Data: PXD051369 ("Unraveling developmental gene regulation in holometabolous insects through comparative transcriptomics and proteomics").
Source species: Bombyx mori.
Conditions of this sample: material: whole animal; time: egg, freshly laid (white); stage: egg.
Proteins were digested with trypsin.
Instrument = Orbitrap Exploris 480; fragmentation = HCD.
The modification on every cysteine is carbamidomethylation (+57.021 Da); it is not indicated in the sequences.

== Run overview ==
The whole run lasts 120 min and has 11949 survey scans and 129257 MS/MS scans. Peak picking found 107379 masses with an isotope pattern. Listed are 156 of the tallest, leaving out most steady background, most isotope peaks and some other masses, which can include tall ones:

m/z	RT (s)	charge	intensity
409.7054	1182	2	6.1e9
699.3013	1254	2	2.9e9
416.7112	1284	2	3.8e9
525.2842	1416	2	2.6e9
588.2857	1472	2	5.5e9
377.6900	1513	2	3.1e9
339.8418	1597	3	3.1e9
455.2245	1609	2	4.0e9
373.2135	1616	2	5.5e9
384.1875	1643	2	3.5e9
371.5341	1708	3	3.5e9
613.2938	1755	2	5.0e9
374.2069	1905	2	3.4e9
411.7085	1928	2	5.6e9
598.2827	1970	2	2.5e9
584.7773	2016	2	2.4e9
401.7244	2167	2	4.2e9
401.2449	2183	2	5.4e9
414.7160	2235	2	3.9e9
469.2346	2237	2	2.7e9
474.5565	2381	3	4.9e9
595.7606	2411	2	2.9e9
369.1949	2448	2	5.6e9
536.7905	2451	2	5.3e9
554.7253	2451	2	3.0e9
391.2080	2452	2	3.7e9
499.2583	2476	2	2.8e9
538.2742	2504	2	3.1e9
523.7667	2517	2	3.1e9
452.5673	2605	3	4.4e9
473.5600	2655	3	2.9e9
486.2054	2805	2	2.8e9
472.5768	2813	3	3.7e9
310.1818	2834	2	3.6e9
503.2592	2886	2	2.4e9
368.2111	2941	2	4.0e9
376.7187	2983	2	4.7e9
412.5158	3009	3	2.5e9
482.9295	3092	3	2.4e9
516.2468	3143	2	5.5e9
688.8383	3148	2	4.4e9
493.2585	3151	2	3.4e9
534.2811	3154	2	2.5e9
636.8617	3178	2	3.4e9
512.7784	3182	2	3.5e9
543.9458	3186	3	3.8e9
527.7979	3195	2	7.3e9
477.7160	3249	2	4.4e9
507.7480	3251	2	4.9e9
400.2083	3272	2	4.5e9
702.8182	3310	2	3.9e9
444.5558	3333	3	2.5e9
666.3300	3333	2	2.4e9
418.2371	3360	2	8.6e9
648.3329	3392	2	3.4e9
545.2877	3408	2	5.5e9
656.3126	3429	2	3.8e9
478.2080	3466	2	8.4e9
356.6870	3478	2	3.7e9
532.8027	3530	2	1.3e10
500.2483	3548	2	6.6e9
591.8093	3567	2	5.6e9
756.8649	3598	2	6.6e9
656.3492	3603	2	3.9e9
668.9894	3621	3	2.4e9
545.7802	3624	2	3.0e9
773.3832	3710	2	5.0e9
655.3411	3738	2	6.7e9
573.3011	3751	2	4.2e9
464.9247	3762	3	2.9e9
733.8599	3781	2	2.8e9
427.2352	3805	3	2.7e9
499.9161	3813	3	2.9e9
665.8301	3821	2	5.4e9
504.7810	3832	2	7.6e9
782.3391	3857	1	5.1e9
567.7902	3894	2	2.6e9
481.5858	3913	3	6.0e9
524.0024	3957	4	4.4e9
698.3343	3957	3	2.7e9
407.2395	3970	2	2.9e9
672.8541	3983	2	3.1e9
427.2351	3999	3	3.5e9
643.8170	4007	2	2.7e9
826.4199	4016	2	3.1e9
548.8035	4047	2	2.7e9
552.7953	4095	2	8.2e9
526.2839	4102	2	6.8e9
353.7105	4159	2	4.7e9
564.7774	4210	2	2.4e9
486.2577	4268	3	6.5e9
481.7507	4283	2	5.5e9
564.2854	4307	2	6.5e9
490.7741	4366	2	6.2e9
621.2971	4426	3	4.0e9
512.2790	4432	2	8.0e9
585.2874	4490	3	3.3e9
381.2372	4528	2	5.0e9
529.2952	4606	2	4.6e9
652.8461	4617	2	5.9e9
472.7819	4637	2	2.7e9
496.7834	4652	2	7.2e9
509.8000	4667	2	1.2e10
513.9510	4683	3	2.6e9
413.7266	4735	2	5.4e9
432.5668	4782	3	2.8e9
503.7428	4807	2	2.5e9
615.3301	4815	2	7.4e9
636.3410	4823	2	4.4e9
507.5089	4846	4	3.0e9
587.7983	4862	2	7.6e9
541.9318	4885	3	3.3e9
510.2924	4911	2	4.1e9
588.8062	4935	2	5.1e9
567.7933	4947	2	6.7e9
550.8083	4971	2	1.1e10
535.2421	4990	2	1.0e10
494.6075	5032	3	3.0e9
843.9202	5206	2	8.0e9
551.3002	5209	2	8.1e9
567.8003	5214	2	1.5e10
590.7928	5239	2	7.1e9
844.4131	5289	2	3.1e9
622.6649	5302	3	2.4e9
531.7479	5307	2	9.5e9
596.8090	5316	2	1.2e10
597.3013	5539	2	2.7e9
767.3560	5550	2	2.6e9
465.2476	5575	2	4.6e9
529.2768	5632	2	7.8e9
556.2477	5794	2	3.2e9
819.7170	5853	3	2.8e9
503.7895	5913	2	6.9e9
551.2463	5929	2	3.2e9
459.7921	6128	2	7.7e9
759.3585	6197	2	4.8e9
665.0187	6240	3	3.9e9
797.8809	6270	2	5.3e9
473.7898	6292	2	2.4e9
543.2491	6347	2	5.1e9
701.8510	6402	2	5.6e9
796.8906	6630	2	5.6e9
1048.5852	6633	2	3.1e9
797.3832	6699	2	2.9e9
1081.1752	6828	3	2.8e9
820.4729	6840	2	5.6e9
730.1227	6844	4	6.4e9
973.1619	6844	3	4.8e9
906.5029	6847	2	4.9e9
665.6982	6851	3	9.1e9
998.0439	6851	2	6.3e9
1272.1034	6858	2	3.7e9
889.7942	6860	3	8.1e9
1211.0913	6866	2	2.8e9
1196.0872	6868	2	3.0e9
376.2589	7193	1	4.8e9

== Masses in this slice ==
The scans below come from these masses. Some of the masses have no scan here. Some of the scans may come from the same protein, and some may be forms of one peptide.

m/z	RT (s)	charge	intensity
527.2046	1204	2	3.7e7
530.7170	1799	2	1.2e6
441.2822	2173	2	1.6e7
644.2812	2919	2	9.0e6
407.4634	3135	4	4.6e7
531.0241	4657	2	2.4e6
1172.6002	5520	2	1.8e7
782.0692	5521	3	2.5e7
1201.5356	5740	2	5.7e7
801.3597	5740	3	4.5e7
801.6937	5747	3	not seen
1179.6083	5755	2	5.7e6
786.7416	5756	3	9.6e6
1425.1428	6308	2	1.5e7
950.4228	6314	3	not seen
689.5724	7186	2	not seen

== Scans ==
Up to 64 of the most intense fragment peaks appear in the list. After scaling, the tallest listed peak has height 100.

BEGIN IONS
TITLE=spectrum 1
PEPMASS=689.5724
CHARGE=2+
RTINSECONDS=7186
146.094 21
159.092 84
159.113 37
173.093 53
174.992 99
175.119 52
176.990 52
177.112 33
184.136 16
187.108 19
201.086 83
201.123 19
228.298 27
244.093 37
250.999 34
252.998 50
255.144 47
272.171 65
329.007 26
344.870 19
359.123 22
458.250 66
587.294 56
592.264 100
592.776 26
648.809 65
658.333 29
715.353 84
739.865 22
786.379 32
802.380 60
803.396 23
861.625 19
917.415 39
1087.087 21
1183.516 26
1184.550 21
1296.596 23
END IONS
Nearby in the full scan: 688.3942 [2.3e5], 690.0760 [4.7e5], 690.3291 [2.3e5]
Top hit: not identified

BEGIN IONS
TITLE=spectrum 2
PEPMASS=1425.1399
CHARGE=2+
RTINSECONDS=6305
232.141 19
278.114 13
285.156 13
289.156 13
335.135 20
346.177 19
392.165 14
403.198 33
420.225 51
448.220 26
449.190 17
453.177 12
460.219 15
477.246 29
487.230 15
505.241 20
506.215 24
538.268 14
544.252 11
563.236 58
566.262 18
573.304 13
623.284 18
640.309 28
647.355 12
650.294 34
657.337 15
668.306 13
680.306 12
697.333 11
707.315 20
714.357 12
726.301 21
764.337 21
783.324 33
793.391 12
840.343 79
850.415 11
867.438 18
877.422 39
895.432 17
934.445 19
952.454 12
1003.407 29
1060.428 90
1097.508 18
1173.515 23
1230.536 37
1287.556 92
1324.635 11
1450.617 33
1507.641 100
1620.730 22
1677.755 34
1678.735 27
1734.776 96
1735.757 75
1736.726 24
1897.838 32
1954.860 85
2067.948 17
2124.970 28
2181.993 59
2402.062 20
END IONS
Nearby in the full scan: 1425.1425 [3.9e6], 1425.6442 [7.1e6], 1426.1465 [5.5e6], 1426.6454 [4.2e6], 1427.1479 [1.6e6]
Top hit: GYGGLGYGGLGYGGLGYGGLGYGGYGGGCGR - 0.99
From: a variant or close relative of Chorion class B protein L11 (P08827)
Fragment annotation: 232.141 (y2); 449.190 (y4); 506.215 (y5); 563.236 (y6); 726.301 (y7); 783.324 (y8); 840.343 (y9); 1003.407 (y10); 1060.428 (y11); 1173.515 (y12); 1230.536 (y13); 1287.556 (y14); 1450.617 (y15); 1507.641 (y16); 1620.730 (y17); 1677.755 (y18); 1734.776 (y19); 1897.838 (y20); 1954.860 (y21); 2067.948 (y22); 2124.970 (y23); 2181.993 (y24); 2402.062 (y26); 278.114 (b3); 335.135 (b4); 448.220 (b5); 505.241 (b6); 668.306 (b7); 895.432 (b10); 952.454 (b11); 487.230 (b6-H2O); 650.294 (b7-H2O); 707.315 (b8-H2O); 764.337 (b9-H2O); 877.422 (b10-H2O); 934.445 (b11-H2O); 1097.508 (b12-H2O); 1324.635 (b15-H2O); 420.225 (a5); 477.246 (a6); 640.309 (a7); 867.438 (a10); 285.156 (internal-GGLG)

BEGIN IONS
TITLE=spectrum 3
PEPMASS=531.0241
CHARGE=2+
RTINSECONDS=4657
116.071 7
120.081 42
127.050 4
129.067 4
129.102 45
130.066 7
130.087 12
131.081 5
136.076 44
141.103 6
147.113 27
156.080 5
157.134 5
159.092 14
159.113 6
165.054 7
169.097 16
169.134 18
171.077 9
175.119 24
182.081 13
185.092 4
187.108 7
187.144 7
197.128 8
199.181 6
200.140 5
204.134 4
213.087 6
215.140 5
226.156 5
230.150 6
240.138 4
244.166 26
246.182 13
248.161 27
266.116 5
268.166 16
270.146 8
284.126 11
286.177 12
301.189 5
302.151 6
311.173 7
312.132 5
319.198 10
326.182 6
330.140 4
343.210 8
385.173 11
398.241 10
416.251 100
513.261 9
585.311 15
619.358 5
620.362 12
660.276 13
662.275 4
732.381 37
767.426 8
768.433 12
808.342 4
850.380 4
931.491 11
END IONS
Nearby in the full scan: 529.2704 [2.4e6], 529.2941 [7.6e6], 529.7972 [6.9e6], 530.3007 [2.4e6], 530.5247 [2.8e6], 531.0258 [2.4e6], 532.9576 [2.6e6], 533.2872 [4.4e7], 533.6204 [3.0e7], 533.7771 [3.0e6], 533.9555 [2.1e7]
Top hit: none found

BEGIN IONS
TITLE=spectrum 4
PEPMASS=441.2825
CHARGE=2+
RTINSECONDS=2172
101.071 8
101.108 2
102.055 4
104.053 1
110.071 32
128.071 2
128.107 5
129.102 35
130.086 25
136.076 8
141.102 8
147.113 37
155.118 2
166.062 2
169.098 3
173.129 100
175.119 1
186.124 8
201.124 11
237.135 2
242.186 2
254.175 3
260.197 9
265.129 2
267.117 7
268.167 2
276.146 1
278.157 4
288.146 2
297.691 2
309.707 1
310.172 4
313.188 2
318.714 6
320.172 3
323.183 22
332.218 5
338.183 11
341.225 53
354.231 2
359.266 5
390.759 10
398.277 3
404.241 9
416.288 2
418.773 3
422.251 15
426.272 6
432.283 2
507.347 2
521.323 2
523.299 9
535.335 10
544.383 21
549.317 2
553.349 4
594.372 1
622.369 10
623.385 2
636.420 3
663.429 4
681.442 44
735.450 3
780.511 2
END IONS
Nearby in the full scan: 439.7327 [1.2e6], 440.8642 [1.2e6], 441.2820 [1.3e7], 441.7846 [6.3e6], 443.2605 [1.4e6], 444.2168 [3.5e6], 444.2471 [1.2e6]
Top hit: KKHEVLK - 0.60
From: C2H2-type domain-containing protein (A0A8R2ARN7), if the peptide is right
Fragment annotation: 147.113 (y1); 260.197 (y2); 359.266 (y3); 313.188 (y5^2); 523.299 (b4); 622.369 (b5); 735.450 (b6); 129.102 (y1-H2O); 130.086 (y1-NH3); 242.186 (y2-H2O); 101.108 (a1); 594.372 (a5); 102.055 (E immonium); 110.071 (H immonium)

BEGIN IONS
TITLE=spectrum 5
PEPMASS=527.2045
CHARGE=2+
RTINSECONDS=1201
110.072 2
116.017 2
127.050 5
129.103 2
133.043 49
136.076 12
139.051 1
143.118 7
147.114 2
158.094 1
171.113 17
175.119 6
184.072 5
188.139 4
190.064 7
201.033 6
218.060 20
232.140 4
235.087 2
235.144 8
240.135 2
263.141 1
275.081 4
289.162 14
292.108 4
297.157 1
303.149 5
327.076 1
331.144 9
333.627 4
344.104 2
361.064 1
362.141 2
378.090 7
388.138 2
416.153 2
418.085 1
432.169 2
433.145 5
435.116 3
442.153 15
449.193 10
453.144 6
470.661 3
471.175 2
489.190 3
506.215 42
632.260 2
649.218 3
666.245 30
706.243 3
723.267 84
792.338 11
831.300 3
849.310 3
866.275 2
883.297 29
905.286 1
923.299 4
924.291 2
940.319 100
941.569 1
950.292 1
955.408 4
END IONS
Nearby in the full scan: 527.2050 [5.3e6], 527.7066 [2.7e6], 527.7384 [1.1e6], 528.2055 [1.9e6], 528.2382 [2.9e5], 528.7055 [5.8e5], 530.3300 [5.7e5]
Top hit: IGCGCGCGGR - 0.99
From: Chorion class B protein L11 (P08827)
Fragment annotation: 175.119 (y1); 232.140 (y2); 289.162 (y3); 449.193 (y4); 506.215 (y5); 666.245 (y6); 333.627 (y6^2); 723.267 (y7); 362.141 (y7^2); 883.297 (y8); 442.153 (y8^2); 940.319 (y9); 470.661 (y9^2); 171.113 (b2); 331.144 (b3); 158.094 (y1-NH3); 432.169 (y4-NH3); 489.190 (y5-NH3); 649.218 (y6-NH3); 706.243 (y7-NH3); 866.275 (y8-NH3); 923.299 (y9-NH3); 143.118 (a2); 303.149 (a3); 190.064 (internal-GC-CO); 218.060 (internal-GC); 275.081 (internal-GCG); 378.090 (internal-CGC); 133.043 (C(cam) immonium)

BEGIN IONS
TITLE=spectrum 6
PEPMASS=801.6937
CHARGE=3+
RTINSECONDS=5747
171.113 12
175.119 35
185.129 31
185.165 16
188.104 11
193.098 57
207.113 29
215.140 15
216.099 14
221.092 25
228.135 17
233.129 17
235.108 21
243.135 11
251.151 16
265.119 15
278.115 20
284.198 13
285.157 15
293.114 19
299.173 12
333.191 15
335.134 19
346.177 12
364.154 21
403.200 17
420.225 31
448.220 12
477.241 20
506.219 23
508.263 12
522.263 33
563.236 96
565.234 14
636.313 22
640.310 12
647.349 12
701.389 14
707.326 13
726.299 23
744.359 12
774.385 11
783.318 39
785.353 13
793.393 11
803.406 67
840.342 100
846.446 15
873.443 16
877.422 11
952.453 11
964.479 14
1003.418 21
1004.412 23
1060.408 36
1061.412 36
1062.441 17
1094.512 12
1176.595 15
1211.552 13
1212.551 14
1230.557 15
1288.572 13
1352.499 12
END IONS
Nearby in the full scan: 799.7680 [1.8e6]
Top hit: GYGGLGYGGLGYGGLGYGGYGGGCGR as its M+1 isotope - 0.99
From: Chorion class B protein L11 (P08827)
Fragment annotation: 175.119 (y1); 506.219 (y5); 563.236 (y6); 726.299 (y7); 783.318 (y8); 840.342 (y9); 1003.418 (y10); 1060.408 (y11); 1230.557 (y13); 221.092 (b2); 278.115 (b3); 335.134 (b4); 448.220 (b5); 952.453 (b11); 707.326 (b8-H2O); 877.422 (b10-H2O); 1211.552 (b14-H2O); 193.098 (a2); 420.225 (a5); 171.113 (internal-GL); 228.135 (internal-GGL); 285.157 (internal-GGLG); 1061.412 (y11 iso1); 1212.551 (b14-H2O iso1)

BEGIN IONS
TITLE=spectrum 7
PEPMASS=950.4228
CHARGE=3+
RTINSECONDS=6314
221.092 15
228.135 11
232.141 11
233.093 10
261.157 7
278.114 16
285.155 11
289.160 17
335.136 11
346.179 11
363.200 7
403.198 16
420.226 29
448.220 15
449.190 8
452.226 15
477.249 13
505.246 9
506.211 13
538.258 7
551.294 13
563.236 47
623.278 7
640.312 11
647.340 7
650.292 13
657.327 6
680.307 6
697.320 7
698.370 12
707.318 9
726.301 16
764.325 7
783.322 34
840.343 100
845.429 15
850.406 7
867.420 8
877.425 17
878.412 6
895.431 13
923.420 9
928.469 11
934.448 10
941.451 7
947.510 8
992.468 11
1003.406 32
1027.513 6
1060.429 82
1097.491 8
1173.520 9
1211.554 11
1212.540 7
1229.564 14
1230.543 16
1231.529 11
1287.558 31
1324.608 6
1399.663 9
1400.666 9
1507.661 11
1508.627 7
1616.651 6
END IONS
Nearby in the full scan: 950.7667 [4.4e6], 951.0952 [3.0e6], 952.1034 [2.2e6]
The same neutral mass as scan 2, at another charge and at about the same time. The peaks in common include scan 2's y7, y8, y9, y10, y11, y12, y13 and y14.
Top hit: GYGGLGYGGLGYGGLGYGGLGYGGYGGGCGR - 0.90
From: a variant or close relative of Chorion class B protein L11 (P08827)
Fragment annotation: 232.141 (y2); 449.190 (y4); 506.211 (y5); 563.236 (y6); 726.301 (y7); 783.322 (y8); 840.343 (y9); 1003.406 (y10); 1060.429 (y11); 1173.520 (y12); 1230.543 (y13); 1287.558 (y14); 221.092 (b2); 278.114 (b3); 335.136 (b4); 448.220 (b5); 505.246 (b6); 895.431 (b10); 1229.564 (b14); 1399.663 (b16); 650.292 (b7-H2O); 707.318 (b8-H2O); 877.425 (b10-H2O); 934.448 (b11-H2O); 1211.554 (b14-H2O); 420.226 (a5); 477.249 (a6); 228.135 (internal-GGL); 285.155 (internal-GGLG); 1400.666 (b16 iso1)

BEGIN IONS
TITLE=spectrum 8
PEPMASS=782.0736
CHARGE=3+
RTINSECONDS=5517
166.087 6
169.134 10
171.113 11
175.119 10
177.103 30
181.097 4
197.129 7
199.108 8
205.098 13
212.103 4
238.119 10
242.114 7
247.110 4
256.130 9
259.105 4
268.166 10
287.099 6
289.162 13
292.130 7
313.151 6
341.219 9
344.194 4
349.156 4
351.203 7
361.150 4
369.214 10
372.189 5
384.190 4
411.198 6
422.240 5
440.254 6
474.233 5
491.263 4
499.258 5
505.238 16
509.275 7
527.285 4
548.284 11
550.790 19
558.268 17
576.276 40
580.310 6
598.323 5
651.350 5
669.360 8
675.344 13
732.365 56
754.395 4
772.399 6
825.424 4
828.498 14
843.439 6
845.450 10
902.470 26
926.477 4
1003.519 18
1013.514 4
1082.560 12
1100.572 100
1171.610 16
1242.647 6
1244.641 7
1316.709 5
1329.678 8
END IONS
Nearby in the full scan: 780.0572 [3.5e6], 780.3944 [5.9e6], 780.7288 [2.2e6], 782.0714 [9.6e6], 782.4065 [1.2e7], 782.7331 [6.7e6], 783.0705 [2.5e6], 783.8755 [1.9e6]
Top hit: GFSGGGLPVATASAAPTGLGVASENR - 0.90
From: a variant or close relative of Chorion class B protein L11 (P08827)
Fragment annotation: 175.119 (y1); 289.162 (y2); 505.238 (y4); 675.344 (y6); 732.365 (y7); 845.450 (y8); 902.470 (y9); 1003.519 (y10); 1100.572 (y11); 550.790 (y11^2); 1171.610 (y12); 1242.647 (y13); 1329.678 (y14); 205.098 (b2); 292.130 (b3); 576.276 (b7); 772.399 (b9); 843.439 (b10); 1244.641 (b15); 1082.560 (y11-H2O); 558.268 (b7-H2O); 754.395 (b9-H2O); 825.424 (b10-H2O); 926.477 (b11-H2O); 177.103 (a2); 548.284 (a7); 169.134 (internal-PV-CO); 171.113 (internal-GL); 181.097 (internal-PT-H2O); 197.129 (internal-PV); 199.108 (internal-PT); 238.119 (internal-PTG-H2O); 256.130 (internal-PTG); 259.105 (internal-SGGG); 268.166 (internal-GLP); 341.219 (internal-LGVA); 369.214 (internal-PVAT); 440.254 (internal-PVATA); 527.285 (internal-PVATAS)

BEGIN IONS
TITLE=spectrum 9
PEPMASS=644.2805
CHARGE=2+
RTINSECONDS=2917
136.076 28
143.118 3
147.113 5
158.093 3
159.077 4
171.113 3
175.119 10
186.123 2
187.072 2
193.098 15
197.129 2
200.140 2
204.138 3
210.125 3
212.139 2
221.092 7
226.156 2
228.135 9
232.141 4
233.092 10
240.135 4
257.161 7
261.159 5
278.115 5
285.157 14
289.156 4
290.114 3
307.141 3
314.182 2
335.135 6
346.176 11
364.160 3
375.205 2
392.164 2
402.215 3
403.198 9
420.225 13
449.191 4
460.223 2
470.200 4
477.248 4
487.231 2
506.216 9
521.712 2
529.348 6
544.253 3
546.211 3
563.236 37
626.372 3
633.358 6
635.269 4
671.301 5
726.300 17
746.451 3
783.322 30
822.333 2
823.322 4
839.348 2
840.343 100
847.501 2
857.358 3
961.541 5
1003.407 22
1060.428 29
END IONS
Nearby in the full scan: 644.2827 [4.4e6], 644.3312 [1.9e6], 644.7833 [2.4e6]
Against scan 7, this peptide measures about 1561.70 Da lighter. Recurring here: scan 7's y4, y5, y6, y7, y8, y9, y10 and y11.
Top hit: GGLGYGGYGGGCGR - 0.99
From: Chorion class B protein L11 (P08827)
Fragment annotation: 175.119 (y1); 232.141 (y2); 449.191 (y4); 506.216 (y5); 563.236 (y6); 726.300 (y7); 783.322 (y8); 840.343 (y9); 1003.407 (y10); 1060.428 (y11); 228.135 (b3); 285.157 (b4); 158.093 (y1-NH3); 546.211 (y6-NH3); 823.322 (y9-NH3); 210.125 (b3-H2O); 487.231 (b6-H2O); 544.253 (b7-H2O); 200.140 (a3); 257.161 (a4); 143.118 (internal-GL-CO); 171.113 (internal-GL); 193.098 (internal-GY-CO); 221.092 (internal-GY); 278.115 (internal-GYG); 335.135 (internal-GYGG); 136.076 (Y immonium)

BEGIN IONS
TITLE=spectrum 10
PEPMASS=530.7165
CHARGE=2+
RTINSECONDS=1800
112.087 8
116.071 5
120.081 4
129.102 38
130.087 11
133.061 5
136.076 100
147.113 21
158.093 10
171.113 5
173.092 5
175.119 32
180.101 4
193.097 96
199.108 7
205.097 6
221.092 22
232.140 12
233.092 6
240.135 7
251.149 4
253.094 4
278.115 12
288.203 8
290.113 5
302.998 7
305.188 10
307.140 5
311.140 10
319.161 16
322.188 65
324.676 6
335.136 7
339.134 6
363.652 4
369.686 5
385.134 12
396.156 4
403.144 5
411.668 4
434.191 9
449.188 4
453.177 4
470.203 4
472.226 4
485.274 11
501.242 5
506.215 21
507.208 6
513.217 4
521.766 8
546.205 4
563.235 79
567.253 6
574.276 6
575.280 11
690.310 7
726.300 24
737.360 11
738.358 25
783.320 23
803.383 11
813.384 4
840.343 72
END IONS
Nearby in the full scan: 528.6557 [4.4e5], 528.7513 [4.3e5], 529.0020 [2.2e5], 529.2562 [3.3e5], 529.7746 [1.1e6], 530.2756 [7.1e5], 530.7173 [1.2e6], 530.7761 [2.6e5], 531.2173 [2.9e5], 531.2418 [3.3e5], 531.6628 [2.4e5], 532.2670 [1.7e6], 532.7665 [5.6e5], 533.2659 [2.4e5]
Against scan 9, the neutral mass is about 227.13 Da lighter. Shared peaks include scan 9's y1, y2, y5, y6, y7, y8 and y9.
Top hit: GYGGYGGGCGR - 0.99
From: Chorion class B protein L11 (P08827)
Fragment annotation: 175.119 (y1); 232.140 (y2); 506.215 (y5); 563.235 (y6); 726.300 (y7); 363.652 (y7^2); 783.320 (y8); 840.343 (y9); 221.092 (b2); 278.115 (b3); 335.136 (b4); 158.093 (y1-NH3); 546.205 (y6-NH3); 193.097 (a2); 307.140 (a4); 112.087 (R-NH3 immonium); 136.076 (Y immonium)

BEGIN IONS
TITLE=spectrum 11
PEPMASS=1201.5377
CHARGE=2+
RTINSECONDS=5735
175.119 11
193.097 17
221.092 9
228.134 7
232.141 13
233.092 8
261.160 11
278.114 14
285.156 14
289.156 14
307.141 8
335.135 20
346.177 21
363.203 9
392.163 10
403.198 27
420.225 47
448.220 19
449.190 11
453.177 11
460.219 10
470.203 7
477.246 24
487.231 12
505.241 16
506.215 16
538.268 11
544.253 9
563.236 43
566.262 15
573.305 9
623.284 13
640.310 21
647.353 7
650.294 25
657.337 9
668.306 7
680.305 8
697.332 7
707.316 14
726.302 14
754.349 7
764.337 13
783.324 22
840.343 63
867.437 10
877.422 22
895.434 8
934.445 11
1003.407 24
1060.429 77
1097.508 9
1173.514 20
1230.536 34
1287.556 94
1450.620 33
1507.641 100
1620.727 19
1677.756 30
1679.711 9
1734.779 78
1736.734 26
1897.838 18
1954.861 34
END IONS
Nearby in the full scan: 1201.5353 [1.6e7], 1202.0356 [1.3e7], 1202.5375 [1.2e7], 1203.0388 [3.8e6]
Compared with scan 7, this peptide measures about 447.19 Da lighter. The peaks in common include scan 7's y7, y8, y9, y10, y11, y12, y13 and y14.
Top hit: GYGGLGYGGLGYGGLGYGGYGGGCGR - 0.99
From: Chorion class B protein L11 (P08827)
Fragment annotation: 175.119 (y1); 232.141 (y2); 449.190 (y4); 506.215 (y5); 563.236 (y6); 726.302 (y7); 783.324 (y8); 840.343 (y9); 1003.407 (y10); 1060.429 (y11); 1173.514 (y12); 1230.536 (y13); 1287.556 (y14); 1450.620 (y15); 1507.641 (y16); 1620.727 (y17); 1677.756 (y18); 1734.779 (y19); 1897.838 (y20); 1954.861 (y21); 221.092 (b2); 278.114 (b3); 335.135 (b4); 448.220 (b5); 505.241 (b6); 668.306 (b7); 895.434 (b10); 487.231 (b6-H2O); 650.294 (b7-H2O); 707.316 (b8-H2O); 764.337 (b9-H2O); 877.422 (b10-H2O); 934.445 (b11-H2O); 1097.508 (b12-H2O); 193.097 (a2); 307.141 (a4); 420.225 (a5); 477.246 (a6); 640.310 (a7); 867.437 (a10); 228.134 (internal-GGL); 285.156 (internal-GGLG)

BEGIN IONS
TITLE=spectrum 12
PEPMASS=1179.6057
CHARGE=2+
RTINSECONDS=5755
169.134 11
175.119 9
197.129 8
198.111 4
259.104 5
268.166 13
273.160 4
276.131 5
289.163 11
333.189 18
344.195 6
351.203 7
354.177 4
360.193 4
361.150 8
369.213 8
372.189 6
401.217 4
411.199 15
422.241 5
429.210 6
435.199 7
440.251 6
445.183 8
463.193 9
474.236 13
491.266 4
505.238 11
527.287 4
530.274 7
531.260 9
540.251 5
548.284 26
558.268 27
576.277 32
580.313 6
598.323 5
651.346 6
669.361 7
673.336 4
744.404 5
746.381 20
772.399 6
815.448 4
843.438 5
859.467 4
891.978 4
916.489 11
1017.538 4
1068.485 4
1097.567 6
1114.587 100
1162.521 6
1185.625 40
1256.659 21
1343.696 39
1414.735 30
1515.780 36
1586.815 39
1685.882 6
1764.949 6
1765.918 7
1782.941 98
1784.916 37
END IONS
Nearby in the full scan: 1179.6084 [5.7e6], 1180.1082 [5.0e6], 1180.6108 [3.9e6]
Top hit: GFSGGGLPVATASAAPTGLGIASENR - 0.99
From: Chorion class B protein L11 (P08827)
Fragment annotation: 175.119 (y1); 289.163 (y2); 505.238 (y4); 746.381 (y7); 859.467 (y8); 916.489 (y9); 1017.538 (y10); 1114.587 (y11); 1185.625 (y12); 1256.659 (y13); 1343.696 (y14); 1414.735 (y15); 1515.780 (y16); 1586.815 (y17); 1685.882 (y18); 891.978 (y19^2); 463.193 (b6); 576.277 (b7); 673.336 (b8); 772.399 (b9); 843.438 (b10); 1782.941 (b21); 1097.567 (y11-NH3); 1765.918 (y19-NH3); 445.183 (b6-H2O); 558.268 (b7-H2O); 1764.949 (b21-H2O); 435.199 (a6); 548.284 (a7); 744.404 (a9); 815.448 (a10); 169.134 (internal-PV-CO); 197.129 (internal-PV); 259.104 (internal-SGGG); 268.166 (internal-GLP); 369.213 (internal-PVAT); 440.251 (internal-PVATA); 527.287 (internal-PVATAS)

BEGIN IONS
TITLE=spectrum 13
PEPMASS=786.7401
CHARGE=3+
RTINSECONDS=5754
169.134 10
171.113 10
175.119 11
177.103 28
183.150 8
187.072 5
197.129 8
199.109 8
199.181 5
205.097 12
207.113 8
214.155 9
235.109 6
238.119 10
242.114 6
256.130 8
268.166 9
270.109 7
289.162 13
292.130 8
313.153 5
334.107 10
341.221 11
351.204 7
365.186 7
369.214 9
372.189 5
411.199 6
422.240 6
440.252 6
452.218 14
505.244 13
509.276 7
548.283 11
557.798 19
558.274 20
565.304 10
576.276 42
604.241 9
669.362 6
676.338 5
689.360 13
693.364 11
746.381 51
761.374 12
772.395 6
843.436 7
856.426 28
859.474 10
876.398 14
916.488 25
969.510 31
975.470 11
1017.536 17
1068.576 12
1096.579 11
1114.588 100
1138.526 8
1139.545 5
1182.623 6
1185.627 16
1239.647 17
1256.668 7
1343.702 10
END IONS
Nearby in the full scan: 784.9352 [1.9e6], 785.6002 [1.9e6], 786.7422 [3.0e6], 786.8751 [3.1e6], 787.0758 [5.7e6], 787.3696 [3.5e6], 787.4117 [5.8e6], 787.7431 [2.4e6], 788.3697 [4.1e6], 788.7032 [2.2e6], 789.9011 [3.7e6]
The same neutral mass as scan 12, at another charge and at about the same time. The peaks in common include that scan's y7, y8, y9, y10, y11, y12, y13 and y14.
Top hit: GFSGGGLPVATASAAPTGLGIASENR - 0.99
From: Chorion class B protein L11 (P08827)
Fragment annotation: 175.119 (y1); 289.162 (y2); 689.360 (y6); 746.381 (y7); 859.474 (y8); 916.488 (y9); 1017.536 (y10); 509.276 (y10^2); 1114.588 (y11); 557.798 (y11^2); 1185.627 (y12); 1256.668 (y13); 1343.702 (y14); 205.097 (b2); 292.130 (b3); 576.276 (b7); 772.395 (b9); 843.436 (b10); 1096.579 (y11-H2O); 1239.647 (y13-NH3); 558.274 (b7-H2O); 177.103 (a2); 548.283 (a7); 169.134 (internal-PV-CO); 171.113 (internal-GL); 197.129 (internal-PV); 199.109 (internal-PT); 207.113 (internal-FS-CO); 235.109 (internal-FS); 238.119 (internal-PTG-H2O); 256.130 (internal-PTG); 268.166 (internal-GLP); 341.221 (internal-GLGI); 369.214 (internal-PVAT); 440.252 (internal-PVATA)

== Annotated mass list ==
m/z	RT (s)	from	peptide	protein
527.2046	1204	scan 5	IGCGCGCGGR	Chorion class B protein L11 (P08827)
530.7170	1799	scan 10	GYGGYGGGCGR	Chorion class B protein L11 (P08827)
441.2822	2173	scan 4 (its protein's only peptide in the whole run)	KKHEVLK (uncertain)	C2H2-type domain-containing protein (A0A8R2ARN7), if the peptide is right (rests on one peptide)
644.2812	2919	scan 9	GGLGYGGYGGGCGR	Chorion class B protein L11 (P08827)
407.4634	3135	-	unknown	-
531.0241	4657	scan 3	unknown	-
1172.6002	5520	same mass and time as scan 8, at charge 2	GFSGGGLPVATASAAPTGLGVASENR	a variant or close relative of Chorion class B protein L11 (P08827)
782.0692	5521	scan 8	GFSGGGLPVATASAAPTGLGVASENR	a variant or close relative of Chorion class B protein L11 (P08827)
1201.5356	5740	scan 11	GYGGLGYGGLGYGGLGYGGYGGGCGR	Chorion class B protein L11 (P08827)
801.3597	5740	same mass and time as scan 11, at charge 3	GYGGLGYGGLGYGGLGYGGYGGGCGR	Chorion class B protein L11 (P08827)
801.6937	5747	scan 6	GYGGLGYGGLGYGGLGYGGYGGGCGR as its M+1 isotope	Chorion class B protein L11 (P08827)
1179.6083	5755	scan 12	GFSGGGLPVATASAAPTGLGIASENR	Chorion class B protein L11 (P08827)
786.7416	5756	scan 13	GFSGGGLPVATASAAPTGLGIASENR	Chorion class B protein L11 (P08827)
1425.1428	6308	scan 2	GYGGLGYGGLGYGGLGYGGLGYGGYGGGCGR	a variant or close relative of Chorion class B protein L11 (P08827)
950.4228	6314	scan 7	GYGGLGYGGLGYGGLGYGGLGYGGYGGGCGR	a variant or close relative of Chorion class B protein L11 (P08827)
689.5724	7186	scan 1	unknown	-

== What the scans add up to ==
- Scans 2, 5, 6, 7, 8, 9, 10, 11, 12 and 13: 7 peptides of Chorion class B protein L11 (P08827) or of its close relatives.